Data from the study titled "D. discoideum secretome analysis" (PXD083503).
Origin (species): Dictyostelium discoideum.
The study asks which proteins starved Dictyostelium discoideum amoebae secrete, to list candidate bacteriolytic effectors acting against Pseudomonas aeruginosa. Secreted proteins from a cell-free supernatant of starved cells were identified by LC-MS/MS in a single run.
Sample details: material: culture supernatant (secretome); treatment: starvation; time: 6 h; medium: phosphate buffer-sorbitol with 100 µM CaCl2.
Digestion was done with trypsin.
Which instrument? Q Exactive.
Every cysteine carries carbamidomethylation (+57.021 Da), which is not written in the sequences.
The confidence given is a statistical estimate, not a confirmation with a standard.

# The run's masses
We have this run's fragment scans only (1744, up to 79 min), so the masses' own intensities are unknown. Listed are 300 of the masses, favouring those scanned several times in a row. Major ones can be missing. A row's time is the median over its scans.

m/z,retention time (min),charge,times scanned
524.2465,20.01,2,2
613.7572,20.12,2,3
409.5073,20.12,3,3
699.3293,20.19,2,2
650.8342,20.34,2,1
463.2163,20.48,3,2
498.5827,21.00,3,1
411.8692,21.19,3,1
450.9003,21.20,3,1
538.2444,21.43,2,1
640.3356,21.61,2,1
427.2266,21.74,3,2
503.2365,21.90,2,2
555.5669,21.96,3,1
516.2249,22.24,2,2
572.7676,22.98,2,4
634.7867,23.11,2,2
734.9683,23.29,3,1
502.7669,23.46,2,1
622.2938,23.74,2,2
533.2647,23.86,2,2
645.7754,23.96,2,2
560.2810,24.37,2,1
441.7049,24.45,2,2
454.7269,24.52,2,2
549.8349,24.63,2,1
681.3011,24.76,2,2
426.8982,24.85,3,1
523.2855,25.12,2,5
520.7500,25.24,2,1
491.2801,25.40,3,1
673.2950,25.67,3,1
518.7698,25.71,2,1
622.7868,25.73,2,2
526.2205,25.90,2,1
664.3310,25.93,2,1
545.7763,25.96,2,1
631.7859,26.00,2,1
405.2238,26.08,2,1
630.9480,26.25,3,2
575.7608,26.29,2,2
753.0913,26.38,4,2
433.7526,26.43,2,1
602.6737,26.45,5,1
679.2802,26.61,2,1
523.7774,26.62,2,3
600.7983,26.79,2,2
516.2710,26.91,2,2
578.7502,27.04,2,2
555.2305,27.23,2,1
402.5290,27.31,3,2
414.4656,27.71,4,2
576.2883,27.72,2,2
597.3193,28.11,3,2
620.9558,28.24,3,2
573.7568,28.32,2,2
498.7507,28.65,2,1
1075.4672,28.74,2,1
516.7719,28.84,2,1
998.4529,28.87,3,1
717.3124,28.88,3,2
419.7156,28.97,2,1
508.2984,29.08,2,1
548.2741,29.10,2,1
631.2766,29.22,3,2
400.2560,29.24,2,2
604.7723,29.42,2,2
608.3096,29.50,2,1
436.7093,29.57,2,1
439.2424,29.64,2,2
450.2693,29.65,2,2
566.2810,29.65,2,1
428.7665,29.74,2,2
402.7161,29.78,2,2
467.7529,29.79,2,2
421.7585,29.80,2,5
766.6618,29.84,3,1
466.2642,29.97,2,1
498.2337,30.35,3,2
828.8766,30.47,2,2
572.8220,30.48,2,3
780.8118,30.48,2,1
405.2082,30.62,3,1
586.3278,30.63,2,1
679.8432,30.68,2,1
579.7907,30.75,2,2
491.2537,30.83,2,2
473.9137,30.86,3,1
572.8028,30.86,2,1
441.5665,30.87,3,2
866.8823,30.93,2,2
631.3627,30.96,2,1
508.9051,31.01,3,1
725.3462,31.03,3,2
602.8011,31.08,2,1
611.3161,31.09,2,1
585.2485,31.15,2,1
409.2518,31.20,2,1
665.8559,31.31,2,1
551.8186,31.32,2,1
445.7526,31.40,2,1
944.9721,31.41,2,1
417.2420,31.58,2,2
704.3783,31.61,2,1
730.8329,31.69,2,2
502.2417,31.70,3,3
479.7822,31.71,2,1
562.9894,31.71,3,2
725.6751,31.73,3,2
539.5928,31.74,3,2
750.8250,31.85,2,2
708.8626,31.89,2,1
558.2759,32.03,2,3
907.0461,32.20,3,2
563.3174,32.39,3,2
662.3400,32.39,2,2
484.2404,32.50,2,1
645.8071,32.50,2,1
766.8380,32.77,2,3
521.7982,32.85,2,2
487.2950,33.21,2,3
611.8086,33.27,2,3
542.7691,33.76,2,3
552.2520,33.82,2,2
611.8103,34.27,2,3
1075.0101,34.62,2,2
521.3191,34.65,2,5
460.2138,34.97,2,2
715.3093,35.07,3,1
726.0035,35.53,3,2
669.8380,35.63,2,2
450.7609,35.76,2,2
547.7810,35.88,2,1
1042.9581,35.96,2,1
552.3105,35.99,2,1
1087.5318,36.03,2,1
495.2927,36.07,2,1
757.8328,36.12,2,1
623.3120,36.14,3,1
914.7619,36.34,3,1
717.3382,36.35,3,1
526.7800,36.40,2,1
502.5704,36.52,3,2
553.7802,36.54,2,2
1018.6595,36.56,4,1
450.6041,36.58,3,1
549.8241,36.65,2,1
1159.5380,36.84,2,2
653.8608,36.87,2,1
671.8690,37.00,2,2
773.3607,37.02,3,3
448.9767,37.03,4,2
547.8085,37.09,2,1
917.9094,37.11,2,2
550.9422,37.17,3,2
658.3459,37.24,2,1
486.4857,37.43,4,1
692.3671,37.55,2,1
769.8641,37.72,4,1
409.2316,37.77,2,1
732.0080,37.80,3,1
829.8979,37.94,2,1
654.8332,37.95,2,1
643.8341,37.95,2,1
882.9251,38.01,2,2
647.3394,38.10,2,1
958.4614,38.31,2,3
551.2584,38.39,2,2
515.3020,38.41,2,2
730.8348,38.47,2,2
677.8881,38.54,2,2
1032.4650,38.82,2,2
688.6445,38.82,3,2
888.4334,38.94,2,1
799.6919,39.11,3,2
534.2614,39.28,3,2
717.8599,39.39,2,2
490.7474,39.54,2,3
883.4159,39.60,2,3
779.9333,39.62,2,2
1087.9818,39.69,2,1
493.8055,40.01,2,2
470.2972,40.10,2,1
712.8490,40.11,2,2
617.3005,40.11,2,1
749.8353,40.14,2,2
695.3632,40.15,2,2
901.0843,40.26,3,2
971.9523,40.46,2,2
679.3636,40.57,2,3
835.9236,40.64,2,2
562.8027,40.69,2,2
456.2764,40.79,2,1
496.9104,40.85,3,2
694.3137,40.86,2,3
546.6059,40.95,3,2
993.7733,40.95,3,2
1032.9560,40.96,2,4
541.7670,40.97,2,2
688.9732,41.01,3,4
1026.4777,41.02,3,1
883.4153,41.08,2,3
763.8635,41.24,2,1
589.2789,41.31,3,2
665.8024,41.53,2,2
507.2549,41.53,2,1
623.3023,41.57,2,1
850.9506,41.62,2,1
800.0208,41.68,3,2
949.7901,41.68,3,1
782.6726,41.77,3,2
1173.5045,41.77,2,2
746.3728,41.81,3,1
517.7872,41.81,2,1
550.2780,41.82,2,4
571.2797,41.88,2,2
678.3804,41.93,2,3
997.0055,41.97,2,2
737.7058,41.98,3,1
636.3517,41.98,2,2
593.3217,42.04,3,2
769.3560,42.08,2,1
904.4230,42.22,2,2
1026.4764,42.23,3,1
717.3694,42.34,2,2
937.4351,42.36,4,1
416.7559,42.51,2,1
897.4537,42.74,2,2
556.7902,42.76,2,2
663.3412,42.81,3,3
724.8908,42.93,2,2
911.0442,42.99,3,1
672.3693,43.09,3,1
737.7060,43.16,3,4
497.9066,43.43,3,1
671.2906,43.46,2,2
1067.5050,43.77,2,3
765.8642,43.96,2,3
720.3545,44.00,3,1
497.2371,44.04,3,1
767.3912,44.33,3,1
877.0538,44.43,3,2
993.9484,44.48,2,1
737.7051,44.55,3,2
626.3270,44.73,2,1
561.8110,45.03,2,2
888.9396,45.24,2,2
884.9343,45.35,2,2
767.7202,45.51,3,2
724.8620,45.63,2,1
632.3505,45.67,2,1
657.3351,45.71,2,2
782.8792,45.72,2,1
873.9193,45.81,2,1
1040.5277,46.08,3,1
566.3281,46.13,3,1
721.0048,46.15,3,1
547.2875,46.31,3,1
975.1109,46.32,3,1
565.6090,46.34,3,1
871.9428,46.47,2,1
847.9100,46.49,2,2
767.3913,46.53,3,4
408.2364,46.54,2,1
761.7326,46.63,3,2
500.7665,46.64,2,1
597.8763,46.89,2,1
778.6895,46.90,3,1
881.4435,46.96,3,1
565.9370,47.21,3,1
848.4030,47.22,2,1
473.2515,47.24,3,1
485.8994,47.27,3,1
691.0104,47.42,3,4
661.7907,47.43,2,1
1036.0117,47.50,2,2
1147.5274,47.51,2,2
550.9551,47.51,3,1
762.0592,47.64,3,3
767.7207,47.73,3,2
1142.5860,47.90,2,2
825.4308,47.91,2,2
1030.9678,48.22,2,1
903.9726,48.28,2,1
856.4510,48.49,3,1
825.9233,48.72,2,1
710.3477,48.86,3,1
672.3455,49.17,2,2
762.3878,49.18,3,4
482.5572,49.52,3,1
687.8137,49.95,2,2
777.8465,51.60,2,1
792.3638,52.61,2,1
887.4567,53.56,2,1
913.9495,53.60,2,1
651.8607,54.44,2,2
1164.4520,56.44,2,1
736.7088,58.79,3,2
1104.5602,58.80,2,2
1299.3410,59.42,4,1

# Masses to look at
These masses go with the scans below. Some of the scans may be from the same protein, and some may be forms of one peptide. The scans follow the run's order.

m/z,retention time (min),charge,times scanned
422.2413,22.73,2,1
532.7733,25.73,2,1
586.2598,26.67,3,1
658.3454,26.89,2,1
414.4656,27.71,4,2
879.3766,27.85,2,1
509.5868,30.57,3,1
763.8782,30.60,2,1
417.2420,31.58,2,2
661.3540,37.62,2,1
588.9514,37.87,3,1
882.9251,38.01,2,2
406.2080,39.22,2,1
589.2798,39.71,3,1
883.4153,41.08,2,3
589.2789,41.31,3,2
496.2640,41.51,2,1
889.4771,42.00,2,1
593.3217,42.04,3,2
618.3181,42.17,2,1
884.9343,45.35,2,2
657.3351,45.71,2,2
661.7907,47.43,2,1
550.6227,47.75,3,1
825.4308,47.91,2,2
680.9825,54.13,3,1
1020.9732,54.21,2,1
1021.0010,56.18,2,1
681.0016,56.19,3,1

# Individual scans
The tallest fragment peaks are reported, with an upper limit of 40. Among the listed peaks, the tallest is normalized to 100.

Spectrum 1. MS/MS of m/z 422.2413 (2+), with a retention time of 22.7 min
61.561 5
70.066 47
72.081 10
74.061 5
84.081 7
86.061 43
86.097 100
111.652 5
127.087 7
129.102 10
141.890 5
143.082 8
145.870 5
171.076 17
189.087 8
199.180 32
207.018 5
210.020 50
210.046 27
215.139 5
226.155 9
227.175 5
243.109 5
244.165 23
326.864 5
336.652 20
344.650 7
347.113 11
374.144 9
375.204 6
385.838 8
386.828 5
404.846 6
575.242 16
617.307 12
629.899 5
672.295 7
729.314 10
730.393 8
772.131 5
Call: IIQNMPK, probability 0.55
From: Adenosine deaminase 2 (ADA2, Q553U5), if the peptide is right
Fragment assignments: {"244.165": "y2", "375.204": "y3", "617.307": "y5", "730.393": "y6", "227.175": "b2", "129.102": "y1-H2O", "226.155": "y2-H2O", "199.180": "a2", "70.066": "imm. P", "84.081": "imm. K-NH3", "86.097": "imm. L/I"}

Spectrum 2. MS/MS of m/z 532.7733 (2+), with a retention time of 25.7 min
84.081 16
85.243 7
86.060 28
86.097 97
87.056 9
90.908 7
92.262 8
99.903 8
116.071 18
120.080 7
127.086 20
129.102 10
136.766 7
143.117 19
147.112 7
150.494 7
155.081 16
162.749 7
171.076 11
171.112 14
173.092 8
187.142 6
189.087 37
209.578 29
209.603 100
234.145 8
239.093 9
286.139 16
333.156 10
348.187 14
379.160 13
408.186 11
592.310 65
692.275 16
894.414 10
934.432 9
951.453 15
Call: LGSNTPFNSK, probability 0.95
From: Adenosine deaminase 2 (ADA2, Q553U5)
Fragment assignments: {"147.112": "y1", "234.145": "y2", "348.187": "y3", "592.310": "y5", "951.453": "y9", "171.112": "b2", "129.102": "y1-H2O", "934.432": "y9-NH3", "143.117": "a2", "84.081": "imm. K-NH3", "86.097": "imm. L/I", "87.056": "imm. N", "120.080": "imm. F"}

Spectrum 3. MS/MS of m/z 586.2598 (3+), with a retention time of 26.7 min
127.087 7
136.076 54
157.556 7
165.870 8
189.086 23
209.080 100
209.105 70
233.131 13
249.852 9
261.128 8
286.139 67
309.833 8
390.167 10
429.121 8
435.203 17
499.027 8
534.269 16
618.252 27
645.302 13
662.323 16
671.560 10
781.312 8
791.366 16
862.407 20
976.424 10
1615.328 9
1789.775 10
Call: M[Oxidation]LENNYNAEQVCQK, probability 0.99
From: Saposin B domain-containing protein (DDB_G0284339, Q54PT7)
Fragment assignments: {"435.203": "y3", "534.269": "y4", "662.323": "y5", "791.366": "y6", "862.407": "y7", "261.128": "b2", "390.167": "b3", "618.252": "b5", "781.312": "b6", "645.302": "y5-NH3", "233.131": "a2", "136.076": "imm. Y"}

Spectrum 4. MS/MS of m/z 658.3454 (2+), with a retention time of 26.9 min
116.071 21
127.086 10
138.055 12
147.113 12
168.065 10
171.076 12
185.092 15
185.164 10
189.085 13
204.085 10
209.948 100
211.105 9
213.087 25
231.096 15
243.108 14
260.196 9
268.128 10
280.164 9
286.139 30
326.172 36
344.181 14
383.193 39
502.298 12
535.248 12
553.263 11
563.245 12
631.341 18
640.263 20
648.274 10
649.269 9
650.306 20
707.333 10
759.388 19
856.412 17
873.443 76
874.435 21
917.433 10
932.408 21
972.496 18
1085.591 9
Call: ETLVNQENQIK, probability 0.99
From: Adenosine deaminase 2 (ADA2, Q553U5)
Fragment assignments: {"147.113": "y1", "260.196": "y2", "502.298": "y4", "631.341": "y5", "873.443": "y7", "1085.591": "y9", "231.096": "b2", "344.181": "b3", "856.412": "y7-NH3", "213.087": "b2-H2O", "326.172": "b3-H2O"}

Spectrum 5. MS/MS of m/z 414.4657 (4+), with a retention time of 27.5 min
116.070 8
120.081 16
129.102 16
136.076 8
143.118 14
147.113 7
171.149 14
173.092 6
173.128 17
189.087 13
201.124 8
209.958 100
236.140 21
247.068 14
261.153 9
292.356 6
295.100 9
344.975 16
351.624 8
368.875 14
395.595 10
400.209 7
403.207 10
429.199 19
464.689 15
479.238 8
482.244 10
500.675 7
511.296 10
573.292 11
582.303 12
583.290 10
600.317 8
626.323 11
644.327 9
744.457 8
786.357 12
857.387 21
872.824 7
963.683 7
Call: KCPITVVACDLHNK, probability 0.99
From: Cathepsin D (ctsD, O76856)
Fragment assignments: {"147.113": "y1", "261.153": "y2", "511.296": "y4", "626.323": "y5", "786.357": "y6", "857.387": "y7", "429.199": "y7^2+", "600.317": "b5", "129.102": "y1-H2O", "482.244": "b4-NH3", "582.303": "b5-H2O", "583.290": "b5-NH3"}

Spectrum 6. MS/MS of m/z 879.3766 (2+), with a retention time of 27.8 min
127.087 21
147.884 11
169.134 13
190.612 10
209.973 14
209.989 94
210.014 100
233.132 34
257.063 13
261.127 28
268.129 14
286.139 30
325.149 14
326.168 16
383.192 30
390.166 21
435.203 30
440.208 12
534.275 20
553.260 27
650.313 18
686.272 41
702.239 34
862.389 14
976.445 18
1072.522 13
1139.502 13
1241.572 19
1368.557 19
Call: M[Oxidation]LENN[Deamidated]YNAEQVCQK, probability 0.45; M[Oxidation]LEN[Deamidated]NYNAEQVCQK, probability 0.30
From: Saposin B domain-containing protein (DDB_G0284339, Q54PT7), if the peptide is right
Fragment assignments for the leading candidate: {"435.203": "y3", "534.275": "y4", "976.445": "y8", "1139.502": "y9", "261.127": "b2", "390.166": "b3", "326.168": "b3-CH4SO", "233.132": "a2"}

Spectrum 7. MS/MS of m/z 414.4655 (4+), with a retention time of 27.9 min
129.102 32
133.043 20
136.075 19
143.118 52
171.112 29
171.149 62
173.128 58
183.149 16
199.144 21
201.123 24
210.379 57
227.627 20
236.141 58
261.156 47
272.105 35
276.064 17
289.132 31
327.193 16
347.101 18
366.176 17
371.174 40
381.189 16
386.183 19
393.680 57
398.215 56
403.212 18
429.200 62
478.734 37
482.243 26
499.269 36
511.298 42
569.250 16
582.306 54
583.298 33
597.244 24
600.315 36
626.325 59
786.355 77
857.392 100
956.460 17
Same precursor as scan 5 and at about the same time. Shared peaks include that scan's b5, y2, y4, y5, y6, y7 and y7^2+.
Call: KCPITVVACDLHNK, probability 0.99
From: Cathepsin D (ctsD, O76856)
Fragment assignments: {"261.156": "y2", "398.215": "y3", "511.298": "y4", "626.325": "y5", "786.355": "y6", "393.680": "y6^2+", "857.392": "y7", "429.200": "y7^2+", "956.460": "y8", "478.734": "y8^2+", "289.132": "b2", "386.183": "b3", "499.269": "b4", "600.315": "b5", "129.102": "y1-H2O", "381.189": "y3-NH3", "272.105": "b2-NH3", "482.243": "b4-NH3", "582.306": "b5-H2O", "143.118": "internal VA-CO", "171.112": "internal VA", "171.149": "internal VV-CO", "173.128": "internal TV-CO", "199.144": "internal VV", "201.123": "internal TV", "276.064": "internal CD", "347.101": "internal ACD", "366.176": "internal DLH", "371.174": "internal CPI", "133.043": "imm. C(cam)"}

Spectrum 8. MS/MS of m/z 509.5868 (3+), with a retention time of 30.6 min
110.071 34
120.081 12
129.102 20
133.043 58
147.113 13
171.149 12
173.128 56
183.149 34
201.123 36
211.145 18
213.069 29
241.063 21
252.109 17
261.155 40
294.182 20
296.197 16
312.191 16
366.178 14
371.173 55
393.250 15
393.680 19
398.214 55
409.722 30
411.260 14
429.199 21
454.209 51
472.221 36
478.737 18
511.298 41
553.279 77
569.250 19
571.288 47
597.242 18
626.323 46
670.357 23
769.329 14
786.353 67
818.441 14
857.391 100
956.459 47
Relative to scan 7, the neutral mass is about 128.09 Da lighter. The peaks in common include that scan's y4, y5, y6, y6^2+, y7, y7^2+, y8 and y8^2+. Shifted by that mass: that scan's b4 to 371.173 (b3 here), b5 to 472.221 (b4 here).
Call: CPITVVACDLHNK, probability 0.98
From: Cathepsin D (ctsD, O76856)
Fragment assignments: {"147.113": "y1", "261.155": "y2", "398.214": "y3", "511.298": "y4", "626.323": "y5", "786.353": "y6", "393.680": "y6^2+", "857.391": "y7", "429.199": "y7^2+", "956.459": "y8", "478.737": "y8^2+", "371.173": "b3", "472.221": "b4", "571.288": "b5", "670.357": "b6", "129.102": "y1-H2O", "769.329": "y6-NH3", "454.209": "b4-H2O", "553.279": "b5-H2O", "133.043": "a1", "173.128": "internal TV-CO", "183.149": "internal PI-CO", "201.123": "internal TV", "211.145": "internal PI", "252.109": "internal HN", "294.182": "internal PIT-H2O", "312.191": "internal PIT", "366.178": "internal DLH", "411.260": "internal PITV", "110.071": "imm. H"}

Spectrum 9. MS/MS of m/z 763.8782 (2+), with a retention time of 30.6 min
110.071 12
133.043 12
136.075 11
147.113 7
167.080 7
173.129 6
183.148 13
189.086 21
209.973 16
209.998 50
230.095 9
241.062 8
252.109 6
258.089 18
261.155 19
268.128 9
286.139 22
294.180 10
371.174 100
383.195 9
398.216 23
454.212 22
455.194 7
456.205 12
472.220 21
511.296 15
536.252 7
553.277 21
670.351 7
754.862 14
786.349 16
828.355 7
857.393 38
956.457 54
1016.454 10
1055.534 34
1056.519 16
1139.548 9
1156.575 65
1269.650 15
The same neutral mass as scan 8, in a different charge state and at about the same time. Recurring here: scan 8's b6, y1, y2, y3, y4, y6, y7 and y8.
Call: CPITVVACDLHNK, probability 0.99
From: Cathepsin D (ctsD, O76856)
Fragment assignments: {"147.113": "y1", "261.155": "y2", "398.216": "y3", "511.296": "y4", "786.349": "y6", "857.393": "y7", "956.457": "y8", "1055.534": "y9", "1156.575": "y10", "1269.650": "y11", "258.089": "b2", "371.174": "b3", "472.220": "b4", "670.351": "b6", "1016.454": "b9", "1139.548": "y10-NH3", "454.212": "b4-H2O", "553.277": "b5-H2O", "133.043": "a1", "230.095": "a2", "754.862": "p-H2O^2+", "252.109": "internal HN", "110.071": "imm. H"}

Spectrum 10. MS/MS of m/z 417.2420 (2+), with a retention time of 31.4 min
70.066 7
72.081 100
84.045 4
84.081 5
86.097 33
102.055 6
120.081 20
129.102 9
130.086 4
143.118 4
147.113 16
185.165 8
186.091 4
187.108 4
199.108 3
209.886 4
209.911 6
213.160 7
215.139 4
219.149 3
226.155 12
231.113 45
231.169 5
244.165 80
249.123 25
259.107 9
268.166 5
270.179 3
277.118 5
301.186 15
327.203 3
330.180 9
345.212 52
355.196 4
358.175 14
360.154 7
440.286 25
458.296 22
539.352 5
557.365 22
Call: EFVLTPK, probability 0.99
From: Cathepsin D (ctsD, O76856)
Fragment assignments: {"147.113": "y1", "244.165": "y2", "345.212": "y3", "458.296": "y4", "557.365": "y5", "277.118": "b2", "129.102": "y1-H2O", "130.086": "y1-NH3", "226.155": "y2-H2O", "327.203": "y3-H2O", "440.286": "y4-H2O", "539.352": "y5-H2O", "270.179": "y5-H2O^2+", "259.107": "b2-H2O", "358.175": "b3-H2O", "102.055": "a1", "249.123": "a2", "185.165": "internal VL-CO", "199.108": "internal TP", "213.160": "internal VL", "215.139": "internal LT", "70.066": "imm. P", "72.081": "imm. V", "84.045": "imm. E-H2O", "84.081": "imm. K-NH3", "86.097": "imm. L/I", "120.081": "imm. F"}

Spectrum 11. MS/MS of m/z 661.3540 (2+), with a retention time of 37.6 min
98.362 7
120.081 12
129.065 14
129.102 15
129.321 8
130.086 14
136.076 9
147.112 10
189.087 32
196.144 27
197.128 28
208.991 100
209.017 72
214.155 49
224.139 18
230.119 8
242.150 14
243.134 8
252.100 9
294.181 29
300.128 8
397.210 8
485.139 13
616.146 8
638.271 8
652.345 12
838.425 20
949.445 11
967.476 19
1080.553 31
Call: QIIENESTIFK, probability 0.99
From: Adenosine deaminase 2 (ADA2, Q553U5)
Fragment assignments: {"147.112": "y1", "294.181": "y2", "838.425": "y7", "967.476": "y8", "1080.553": "y9", "242.150": "b2", "129.102": "y1-H2O", "130.086": "y1-NH3", "224.139": "b2-H2O", "214.155": "a2", "652.345": "p-H2O^2+", "120.081": "imm. F"}

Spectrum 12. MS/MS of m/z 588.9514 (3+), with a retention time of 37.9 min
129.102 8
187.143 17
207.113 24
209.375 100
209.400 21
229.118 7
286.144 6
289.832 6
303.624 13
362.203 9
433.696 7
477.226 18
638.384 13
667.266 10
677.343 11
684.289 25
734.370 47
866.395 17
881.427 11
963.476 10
Call: TPGANGGELSFGSIDNTK, probability 0.90
From: Cathepsin D (ctsD, O76856)
Fragment assignments: {"362.203": "y3", "477.226": "y4", "677.343": "y6", "734.370": "y7", "881.427": "y8", "684.289": "b8", "129.102": "y1-H2O", "667.266": "b8-NH3", "866.395": "b10-H2O"}

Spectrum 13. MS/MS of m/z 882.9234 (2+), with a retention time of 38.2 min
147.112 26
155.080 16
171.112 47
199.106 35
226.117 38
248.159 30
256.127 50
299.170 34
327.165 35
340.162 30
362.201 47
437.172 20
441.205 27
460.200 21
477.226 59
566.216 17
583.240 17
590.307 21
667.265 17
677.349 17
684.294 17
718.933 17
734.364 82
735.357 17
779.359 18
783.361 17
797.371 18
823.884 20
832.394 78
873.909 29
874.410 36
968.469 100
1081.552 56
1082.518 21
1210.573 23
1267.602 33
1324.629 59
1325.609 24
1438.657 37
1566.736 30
The same neutral mass as scan 12, in a different charge state and at about the same time. The peaks in common include scan 12's b8, y3, y4, y6 and y7.
Call: TPGANGGELSFGSIDNTK, probability 0.99
From: Cathepsin D (ctsD, O76856)
Fragment assignments: {"147.112": "y1", "248.159": "y2", "362.201": "y3", "477.226": "y4", "590.307": "y5", "677.349": "y6", "734.364": "y7", "968.469": "y9", "1081.552": "y10", "1210.573": "y11", "1267.602": "y12", "1324.629": "y13", "1438.657": "y14", "1566.736": "y16", "832.394": "y17^2+", "199.106": "b2", "256.127": "b3", "327.165": "b4", "441.205": "b5", "684.294": "b8", "797.371": "b9", "460.200": "y4-NH3", "823.884": "y17-NH3^2+", "667.265": "b8-NH3", "779.359": "b9-H2O", "171.112": "a2", "299.170": "a4", "873.909": "p-H2O^2+", "874.410": "p-NH3^2+", "155.080": "internal PG", "226.117": "internal PGA", "340.162": "internal PGAN"}

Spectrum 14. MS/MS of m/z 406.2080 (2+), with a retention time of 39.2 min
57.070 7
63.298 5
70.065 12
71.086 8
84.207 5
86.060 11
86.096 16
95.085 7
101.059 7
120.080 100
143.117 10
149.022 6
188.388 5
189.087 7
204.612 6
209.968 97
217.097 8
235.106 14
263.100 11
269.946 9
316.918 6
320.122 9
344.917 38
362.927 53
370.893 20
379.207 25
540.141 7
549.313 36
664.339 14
Call: FDGIFGR, probability 0.95
From: Adenosine deaminase 2 (ADA2, Q553U5)
Fragment assignments: {"379.207": "y3", "549.313": "y5", "664.339": "y6", "263.100": "b2", "320.122": "b3", "235.106": "a2", "86.096": "imm. L/I", "120.080": "imm. F"}

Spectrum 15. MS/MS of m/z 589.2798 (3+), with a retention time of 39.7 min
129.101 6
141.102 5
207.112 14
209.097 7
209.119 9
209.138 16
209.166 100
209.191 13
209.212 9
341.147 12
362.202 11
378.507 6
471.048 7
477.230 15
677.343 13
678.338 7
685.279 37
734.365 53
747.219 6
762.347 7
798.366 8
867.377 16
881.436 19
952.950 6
Relative to scan 12, the neutral mass is about 0.99 Da heavier. The peaks in common include that scan's y3, y4, y6, y7 and y8. Shifted by that mass: that scan's b8 to 685.279.
Call: TPGAN[Deamidated]GGELSFGSIDNTK, probability 0.90
From: Cathepsin D (ctsD, O76856)
Fragment assignments: {"362.202": "y3", "477.230": "y4", "677.343": "y6", "734.365": "y7", "881.436": "y8", "685.279": "b8", "798.366": "b9", "129.101": "y1-H2O", "867.377": "b10-H2O", "341.147": "internal PGAN[Deamidated]"}

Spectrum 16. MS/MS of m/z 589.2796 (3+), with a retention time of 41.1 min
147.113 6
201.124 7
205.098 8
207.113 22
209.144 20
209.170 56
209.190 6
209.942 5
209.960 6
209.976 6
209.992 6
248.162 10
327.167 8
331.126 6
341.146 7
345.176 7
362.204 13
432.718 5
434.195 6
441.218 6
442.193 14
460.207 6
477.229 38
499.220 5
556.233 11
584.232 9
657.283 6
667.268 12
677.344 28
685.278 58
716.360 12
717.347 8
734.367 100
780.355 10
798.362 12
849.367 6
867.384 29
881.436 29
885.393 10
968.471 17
Same precursor as scan 15. Recurring here: that scan's b8, b9, y3, y4, y6, y7 and y8.
Call: TPGAN[Deamidated]GGELSFGSIDNTK, probability 0.95
From: Cathepsin D (ctsD, O76856)
Fragment assignments: {"147.113": "y1", "248.162": "y2", "362.204": "y3", "477.229": "y4", "677.344": "y6", "734.367": "y7", "881.436": "y8", "441.218": "y8^2+", "968.471": "y9", "327.167": "b4", "442.193": "b5", "499.220": "b6", "556.233": "b7", "685.278": "b8", "798.362": "b9", "885.393": "b10", "345.176": "y3-NH3", "460.207": "y4-NH3", "716.360": "y7-H2O", "717.347": "y7-NH3", "667.268": "b8-H2O", "780.355": "b9-H2O", "867.384": "b10-H2O", "657.283": "a8", "201.124": "internal LS", "205.098": "internal FG", "331.126": "internal DNT", "341.146": "internal PGAN[Deamidated]"}

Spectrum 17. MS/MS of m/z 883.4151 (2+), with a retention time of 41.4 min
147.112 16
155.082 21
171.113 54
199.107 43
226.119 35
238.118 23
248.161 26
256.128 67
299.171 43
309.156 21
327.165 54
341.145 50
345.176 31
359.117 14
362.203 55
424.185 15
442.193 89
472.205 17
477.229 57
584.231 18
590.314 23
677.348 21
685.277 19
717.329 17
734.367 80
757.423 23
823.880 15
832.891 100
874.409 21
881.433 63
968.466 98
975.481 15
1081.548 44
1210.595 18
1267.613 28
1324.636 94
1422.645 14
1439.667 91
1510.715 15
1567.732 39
The same neutral mass as scan 16, in a different charge state and at about the same time. Shared peaks include that scan's y1, y2, y3, y4, y6, y7, y8 and y9.
Call: TPGAN[Deamidated]GGELSFGSIDNTK, probability 0.99
From: Cathepsin D (ctsD, O76856)
Fragment assignments: {"147.112": "y1", "248.161": "y2", "362.203": "y3", "477.229": "y4", "590.314": "y5", "677.348": "y6", "734.367": "y7", "881.433": "y8", "968.466": "y9", "1081.548": "y10", "1210.595": "y11", "1267.613": "y12", "1324.636": "y13", "1439.667": "y14", "1510.715": "y15", "1567.732": "y16", "832.891": "y17^2+", "199.107": "b2", "256.128": "b3", "327.165": "b4", "442.193": "b5", "685.277": "b8", "345.176": "y3-NH3", "1422.645": "y14-NH3", "823.880": "y17-H2O^2+", "238.118": "b3-H2O", "309.156": "b4-H2O", "424.185": "b5-H2O", "171.113": "a2", "299.171": "a4", "874.409": "p-H2O^2+", "155.082": "internal PG", "226.119": "internal PGA", "341.145": "internal PGAN[Deamidated]", "359.117": "internal N[Deamidated]GGE"}

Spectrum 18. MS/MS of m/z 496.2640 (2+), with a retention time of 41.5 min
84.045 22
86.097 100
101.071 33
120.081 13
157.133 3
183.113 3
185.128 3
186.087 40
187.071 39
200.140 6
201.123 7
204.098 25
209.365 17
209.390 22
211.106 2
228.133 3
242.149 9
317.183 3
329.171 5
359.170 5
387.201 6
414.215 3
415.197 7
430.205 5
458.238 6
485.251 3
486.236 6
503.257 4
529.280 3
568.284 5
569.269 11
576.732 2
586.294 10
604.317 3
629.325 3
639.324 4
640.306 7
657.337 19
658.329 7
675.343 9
Call: QVGFATAIQG, probability 0.99
From: Cathepsin D (ctsD, O76856)
Fragment assignments: {"204.098": "y2", "317.183": "y3", "228.133": "b2", "503.257": "b5", "604.317": "b6", "675.343": "b7", "186.087": "y2-H2O", "187.071": "y2-NH3", "211.106": "b2-NH3", "414.215": "b4-H2O", "415.197": "b4-NH3", "485.251": "b5-H2O", "486.236": "b5-NH3", "586.294": "b6-H2O", "657.337": "b7-H2O", "658.329": "b7-NH3", "101.071": "a1", "200.140": "a2", "157.133": "internal AI-CO", "185.128": "internal AI", "242.149": "internal IQ", "84.045": "imm. Q-NH3", "86.097": "imm. L/I", "120.081": "imm. F"}

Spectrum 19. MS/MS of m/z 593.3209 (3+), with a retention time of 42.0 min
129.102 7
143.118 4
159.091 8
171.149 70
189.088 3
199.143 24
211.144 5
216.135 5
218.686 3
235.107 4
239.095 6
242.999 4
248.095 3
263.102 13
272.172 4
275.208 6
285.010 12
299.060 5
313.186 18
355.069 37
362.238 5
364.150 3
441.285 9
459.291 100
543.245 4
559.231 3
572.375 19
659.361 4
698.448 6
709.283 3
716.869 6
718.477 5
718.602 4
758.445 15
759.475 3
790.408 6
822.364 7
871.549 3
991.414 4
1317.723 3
Call: VVFDTGSSNLWIPSKK, probability 0.99
From: Cathepsin D (ctsD, O76856)
Fragment assignments: {"275.208": "y2", "362.238": "y3", "459.291": "y4", "572.375": "y5", "758.445": "y6", "871.549": "y7", "1317.723": "y12", "659.361": "y12^2+", "716.869": "y13^2+", "790.408": "y14^2+", "199.143": "b2", "129.102": "y1-H2O", "441.285": "y4-H2O", "171.149": "a2", "211.144": "internal IP", "216.135": "internal SK", "235.107": "internal FD-CO", "263.102": "internal FD", "313.186": "internal PSK", "364.150": "internal FDT", "159.091": "imm. W"}

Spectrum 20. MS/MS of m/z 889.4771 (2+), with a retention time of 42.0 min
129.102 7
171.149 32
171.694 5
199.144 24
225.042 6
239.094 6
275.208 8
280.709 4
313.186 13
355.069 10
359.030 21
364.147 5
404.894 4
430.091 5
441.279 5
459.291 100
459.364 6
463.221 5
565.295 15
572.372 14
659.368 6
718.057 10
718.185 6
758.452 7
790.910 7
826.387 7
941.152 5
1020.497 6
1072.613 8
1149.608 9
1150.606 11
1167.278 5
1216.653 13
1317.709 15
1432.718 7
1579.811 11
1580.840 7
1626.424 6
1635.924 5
Same neutral mass as scan 19, at another charge and at about the same time. The peaks in common include scan 19's b2, y2, y4, y5, y6, y12 and y12^2+.
Call: VVFDTGSSNLWIPSKK, probability 0.99
From: Cathepsin D (ctsD, O76856)
Fragment assignments: {"275.208": "y2", "459.291": "y4", "572.372": "y5", "758.452": "y6", "1072.613": "y9", "1216.653": "y11", "1317.709": "y12", "659.368": "y12^2+", "1432.718": "y13", "1579.811": "y14", "199.144": "b2", "1020.497": "b10", "129.102": "y1-H2O", "441.279": "y4-H2O", "171.149": "a2", "313.186": "internal PSK", "364.147": "internal FDT", "463.221": "internal VFDT"}

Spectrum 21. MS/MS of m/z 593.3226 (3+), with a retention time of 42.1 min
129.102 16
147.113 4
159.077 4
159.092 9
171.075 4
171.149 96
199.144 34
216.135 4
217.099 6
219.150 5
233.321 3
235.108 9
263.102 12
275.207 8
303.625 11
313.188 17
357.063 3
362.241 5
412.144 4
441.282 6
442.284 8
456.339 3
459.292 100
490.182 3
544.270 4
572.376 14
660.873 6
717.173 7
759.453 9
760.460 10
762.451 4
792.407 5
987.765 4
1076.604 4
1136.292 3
Same precursor as scan 19 and at about the same time. Shared peaks include scan 19's b2, y2, y3, y4 and y5.
Call: VVFDTGSSNLWIPSKK, probability 0.90
From: Cathepsin D (ctsD, O76856)
Fragment assignments: {"147.113": "y1", "275.207": "y2", "362.241": "y3", "459.292": "y4", "572.376": "y5", "199.144": "b2", "129.102": "y1-H2O", "441.282": "y4-H2O", "171.149": "a2", "159.077": "internal TG", "216.135": "internal SK", "235.108": "internal FD-CO", "263.102": "internal FD", "313.188": "internal PSK", "159.092": "imm. W"}

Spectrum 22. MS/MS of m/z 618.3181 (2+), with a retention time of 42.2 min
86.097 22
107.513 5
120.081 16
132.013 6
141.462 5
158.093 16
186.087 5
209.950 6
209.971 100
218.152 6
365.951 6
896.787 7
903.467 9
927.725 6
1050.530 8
Call: NAFNDLETIAK, probability 0.90
From: Peptidase S28 family protein (DDB_G0289231, Q54HT4)
Fragment assignments: {"218.152": "y2", "903.467": "y8", "1050.530": "y9", "186.087": "b2", "158.093": "a2", "86.097": "imm. L/I", "120.081": "imm. F"}

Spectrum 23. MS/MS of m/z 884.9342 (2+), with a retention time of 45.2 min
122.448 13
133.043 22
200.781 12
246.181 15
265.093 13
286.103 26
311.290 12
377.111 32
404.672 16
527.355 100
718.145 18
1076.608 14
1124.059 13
Call: TDCVAM[Oxidation]ASNYIPAIVK, probability 0.60
From: Saposin B domain-containing protein (DDB_G0284339, Q54PT7), if the peptide is right
Fragment assignments: {"246.181": "y2", "527.355": "y5", "377.111": "b3", "133.043": "imm. C(cam)"}

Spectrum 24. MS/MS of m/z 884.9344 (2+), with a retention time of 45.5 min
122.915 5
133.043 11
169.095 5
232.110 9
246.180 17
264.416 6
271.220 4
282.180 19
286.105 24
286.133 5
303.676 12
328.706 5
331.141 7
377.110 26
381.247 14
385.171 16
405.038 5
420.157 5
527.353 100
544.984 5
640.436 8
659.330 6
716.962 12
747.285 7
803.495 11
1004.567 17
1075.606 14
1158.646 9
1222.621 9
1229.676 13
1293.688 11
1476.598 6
Call: TDCVAM[Oxidation]ASNYIPAIVK, probability 0.99
From: Saposin B domain-containing protein (DDB_G0284339, Q54PT7)
Fragment assignments: {"246.180": "y2", "527.353": "y5", "640.436": "y6", "803.495": "y7", "1004.567": "y9", "1075.606": "y10", "1293.688": "y12", "377.110": "b3", "1158.646": "y11-CH4SO", "1229.676": "y12-CH4SO", "747.285": "b7-H2O", "169.095": "internal PA", "282.180": "internal IPA", "331.141": "internal CVA", "381.247": "internal PAIV", "133.043": "imm. C(cam)"}

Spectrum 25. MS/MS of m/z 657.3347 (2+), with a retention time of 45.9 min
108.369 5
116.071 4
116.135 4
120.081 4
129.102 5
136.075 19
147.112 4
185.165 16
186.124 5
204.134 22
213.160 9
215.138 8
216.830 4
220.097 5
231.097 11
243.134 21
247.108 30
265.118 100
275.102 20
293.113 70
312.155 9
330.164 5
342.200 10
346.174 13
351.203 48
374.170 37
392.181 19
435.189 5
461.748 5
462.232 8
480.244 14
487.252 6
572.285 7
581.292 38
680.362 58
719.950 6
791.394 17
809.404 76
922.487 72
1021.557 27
Call: EYVLEVTEFGK, probability 0.99
From: Cathepsin D (ctsD, O76856)
Fragment assignments: {"147.112": "y1", "204.134": "y2", "351.203": "y3", "480.244": "y4", "581.292": "y5", "680.362": "y6", "809.404": "y7", "922.487": "y8", "461.748": "y8^2+", "1021.557": "y9", "293.113": "b2", "392.181": "b3", "129.102": "y1-H2O", "186.124": "y2-H2O", "462.232": "y4-H2O", "791.394": "y7-H2O", "275.102": "b2-H2O", "374.170": "b3-H2O", "487.252": "b4-H2O", "265.118": "a2", "185.165": "internal VL-CO", "213.160": "internal VL", "215.138": "internal LE-CO", "231.097": "internal TE", "243.134": "internal LE", "312.155": "internal EVT-H2O", "330.164": "internal EVT", "342.200": "internal VLE", "435.189": "internal TEFG", "120.081": "imm. F", "136.075": "imm. Y"}

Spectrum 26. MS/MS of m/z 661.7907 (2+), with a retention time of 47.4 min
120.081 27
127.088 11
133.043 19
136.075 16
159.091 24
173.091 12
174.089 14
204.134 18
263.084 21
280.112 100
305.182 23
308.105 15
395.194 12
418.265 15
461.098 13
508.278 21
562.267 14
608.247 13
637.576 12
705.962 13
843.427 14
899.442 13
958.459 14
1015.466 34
Call: CFGDFYDLTGK, probability 0.99
From: Adenosine deaminase 2 (ADA2, Q553U5)
Fragment assignments: {"204.134": "y2", "305.182": "y3", "418.265": "y4", "843.427": "y7", "958.459": "y8", "1015.466": "y9", "308.105": "b2", "133.043": "a1", "280.112": "a2", "120.081": "imm. F", "136.075": "imm. Y"}

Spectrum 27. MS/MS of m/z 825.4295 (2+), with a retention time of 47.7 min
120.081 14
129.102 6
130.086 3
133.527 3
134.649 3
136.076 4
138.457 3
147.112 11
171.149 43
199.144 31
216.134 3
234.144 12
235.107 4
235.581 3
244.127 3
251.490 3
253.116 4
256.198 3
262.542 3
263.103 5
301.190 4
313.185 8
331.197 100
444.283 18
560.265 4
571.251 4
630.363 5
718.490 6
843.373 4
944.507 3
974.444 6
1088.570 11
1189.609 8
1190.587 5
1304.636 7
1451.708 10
Relative to scan 20, this peptide measures about 128.10 Da lighter. Shared peaks include that scan's b2. Moved by the same mass: scan 20's y2 to 147.112 (y1 here), y4 to 331.197 (y3 here), y5 to 444.283 (y4 here), y6 to 630.363 (y5 here), y9 to 944.507 (y8 here).
Call: VVFDTGSSNLWIPSK, probability 0.99
From: Cathepsin D (ctsD, O76856)
Fragment assignments: {"147.112": "y1", "234.144": "y2", "331.197": "y3", "444.283": "y4", "630.363": "y5", "944.507": "y8", "1088.570": "y10", "1189.609": "y11", "1304.636": "y12", "1451.708": "y13", "199.144": "b2", "129.102": "y1-H2O", "130.086": "y1-NH3", "216.134": "y2-H2O", "313.185": "y3-H2O", "171.149": "a2", "235.107": "internal FD-CO", "263.103": "internal FD", "120.081": "imm. F"}

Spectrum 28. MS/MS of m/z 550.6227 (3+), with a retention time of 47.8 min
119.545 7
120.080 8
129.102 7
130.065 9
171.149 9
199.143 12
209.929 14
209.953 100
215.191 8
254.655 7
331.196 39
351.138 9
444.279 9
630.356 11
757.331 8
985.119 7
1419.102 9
Same neutral mass as scan 27, in a different charge state and at about the same time. Recurring here: scan 27's b2, y3, y4 and y5.
Call: VVFDTGSSNLWIPSK, probability 0.90
From: Cathepsin D (ctsD, O76856)
Fragment assignments: {"331.196": "y3", "444.279": "y4", "630.356": "y5", "199.143": "b2", "129.102": "y1-H2O", "171.149": "a2", "120.080": "imm. F"}

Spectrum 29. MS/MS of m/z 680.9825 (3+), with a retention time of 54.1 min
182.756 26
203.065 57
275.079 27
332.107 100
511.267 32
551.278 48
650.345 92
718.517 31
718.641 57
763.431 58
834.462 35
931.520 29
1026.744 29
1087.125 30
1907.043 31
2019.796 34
Call: SDEITCNLCNAIVGFAEK, probability 0.90
From: Saposin B domain-containing protein (DDB_G0284339, Q54PT7)
Fragment assignments: {"551.278": "y5", "650.345": "y6", "763.431": "y7", "834.462": "y8", "203.065": "b2", "332.107": "b3", "275.079": "internal CN"}

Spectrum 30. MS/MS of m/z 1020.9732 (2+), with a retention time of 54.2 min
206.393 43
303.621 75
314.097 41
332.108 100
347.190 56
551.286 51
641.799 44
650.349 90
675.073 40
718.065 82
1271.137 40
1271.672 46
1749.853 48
The same neutral mass as scan 29, at another charge and at about the same time. The peaks in common include that scan's b3, y5 and y6.
Call: SDEITCNLCNAIVGFAEK, probability 0.60
From: Saposin B domain-containing protein (DDB_G0284339, Q54PT7), if the peptide is right
Fragment assignments: {"347.190": "y3", "551.286": "y5", "650.349": "y6", "332.108": "b3", "314.097": "b3-H2O"}

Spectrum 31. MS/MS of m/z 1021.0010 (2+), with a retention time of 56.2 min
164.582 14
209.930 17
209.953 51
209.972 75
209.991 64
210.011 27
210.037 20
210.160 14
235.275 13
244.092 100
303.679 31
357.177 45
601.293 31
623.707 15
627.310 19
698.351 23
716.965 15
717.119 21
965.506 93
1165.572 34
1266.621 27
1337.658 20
Call: DQLFAEATAEPGIAFDFAK, probability 0.90
From: Cathepsin D (ctsD, O76856)
Fragment assignments: {"627.310": "y5", "698.351": "y6", "965.506": "y9", "1165.572": "y11", "1266.621": "y12", "1337.658": "y13", "244.092": "b2", "357.177": "b3", "601.293": "internal PGIAFD"}

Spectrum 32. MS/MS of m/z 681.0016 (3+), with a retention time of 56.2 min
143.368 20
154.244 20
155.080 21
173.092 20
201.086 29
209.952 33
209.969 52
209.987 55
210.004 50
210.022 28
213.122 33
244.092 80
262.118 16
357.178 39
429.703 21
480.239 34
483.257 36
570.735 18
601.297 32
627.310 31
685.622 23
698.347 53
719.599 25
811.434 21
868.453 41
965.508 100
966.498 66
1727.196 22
Same neutral mass as scan 31, at another charge and at about the same time. The peaks in common include that scan's b2, b3, y5, y6 and y9.
Call: DQLFAEATAEPGIAFDFAK, probability 0.90
From: Cathepsin D (ctsD, O76856)
Fragment assignments: {"480.239": "y4", "627.310": "y5", "698.347": "y6", "811.434": "y7", "868.453": "y8", "965.508": "y9", "483.257": "y9^2+", "244.092": "b2", "357.178": "b3", "155.080": "internal PG", "173.092": "internal AT", "201.086": "internal AE", "601.297": "internal PGIAFD"}

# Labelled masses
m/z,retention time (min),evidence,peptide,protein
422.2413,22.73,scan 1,IIQNMPK (uncertain),"ADA2, if the peptide is right"
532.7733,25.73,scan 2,LGSNTPFNSK,ADA2
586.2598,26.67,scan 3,M[Oxidation]LENNYNAEQVCQK,Saposin B domain-containing protein (Q54PT7)
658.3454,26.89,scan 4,ETLVNQENQIK,ADA2
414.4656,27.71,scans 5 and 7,KCPITVVACDLHNK,ctsD
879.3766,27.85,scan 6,M[Oxidation]LENN[Deamidated]YNAEQVCQK (only a guess),"Saposin B domain-containing protein (Q54PT7), if the peptide is right"
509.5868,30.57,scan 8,CPITVVACDLHNK,ctsD
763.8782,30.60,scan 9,CPITVVACDLHNK,ctsD
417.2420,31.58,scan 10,EFVLTPK,ctsD
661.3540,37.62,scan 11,QIIENESTIFK,ADA2
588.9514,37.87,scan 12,TPGANGGELSFGSIDNTK,ctsD
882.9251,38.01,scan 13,TPGANGGELSFGSIDNTK,ctsD
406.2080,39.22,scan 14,FDGIFGR,ADA2
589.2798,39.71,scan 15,TPGAN[Deamidated]GGELSFGSIDNTK,ctsD
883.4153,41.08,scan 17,TPGAN[Deamidated]GGELSFGSIDNTK,ctsD
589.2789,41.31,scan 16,TPGAN[Deamidated]GGELSFGSIDNTK,ctsD
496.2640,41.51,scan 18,QVGFATAIQG,ctsD
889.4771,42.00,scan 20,VVFDTGSSNLWIPSKK,ctsD
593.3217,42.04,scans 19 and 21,VVFDTGSSNLWIPSKK,ctsD
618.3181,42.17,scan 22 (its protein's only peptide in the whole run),NAFNDLETIAK,Peptidase S28 family protein (Q54HT4) (rests on one peptide)
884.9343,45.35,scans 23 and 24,TDCVAM[Oxidation]ASNYIPAIVK,Saposin B domain-containing protein (Q54PT7)
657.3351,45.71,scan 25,EYVLEVTEFGK,ctsD
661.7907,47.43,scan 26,CFGDFYDLTGK,ADA2
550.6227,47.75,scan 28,VVFDTGSSNLWIPSK,ctsD
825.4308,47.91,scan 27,VVFDTGSSNLWIPSK,ctsD
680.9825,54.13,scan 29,SDEITCNLCNAIVGFAEK,Saposin B domain-containing protein (Q54PT7)
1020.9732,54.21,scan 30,SDEITCNLCNAIVGFAEK (uncertain),"Saposin B domain-containing protein (Q54PT7), if the peptide is right"
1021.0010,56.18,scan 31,DQLFAEATAEPGIAFDFAK,ctsD
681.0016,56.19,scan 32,DQLFAEATAEPGIAFDFAK,ctsD

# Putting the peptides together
- Scans 2, 4, 11, 14 and 26: 5 peptides of Adenosine deaminase 2 (ADA2, Q553U5). These scans cover residues 68-88, 122-132, 235-241 and 276-286 of its 543 residues. Scan 1 may belong here too.
- Scans 3, 24 and 29: 3 peptides of Saposin B domain-containing protein (DDB_G0284339, Q54PT7). These scans cover residues 28-45 and 171-200 of its 293 residues. Scans 6, 23 and 30 may belong here too.
- Scans 5, 7, 8, 9, 10, 12, 13, 15, 16, 17, 18, 19, 20, 21, 25, 27, 28, 31 and 32: 9 peptides of Cathepsin D (ctsD, O76856). These scans cover residues 78-106, 149-167, 209-226, 319-336 and 374-383 of its 383 residues.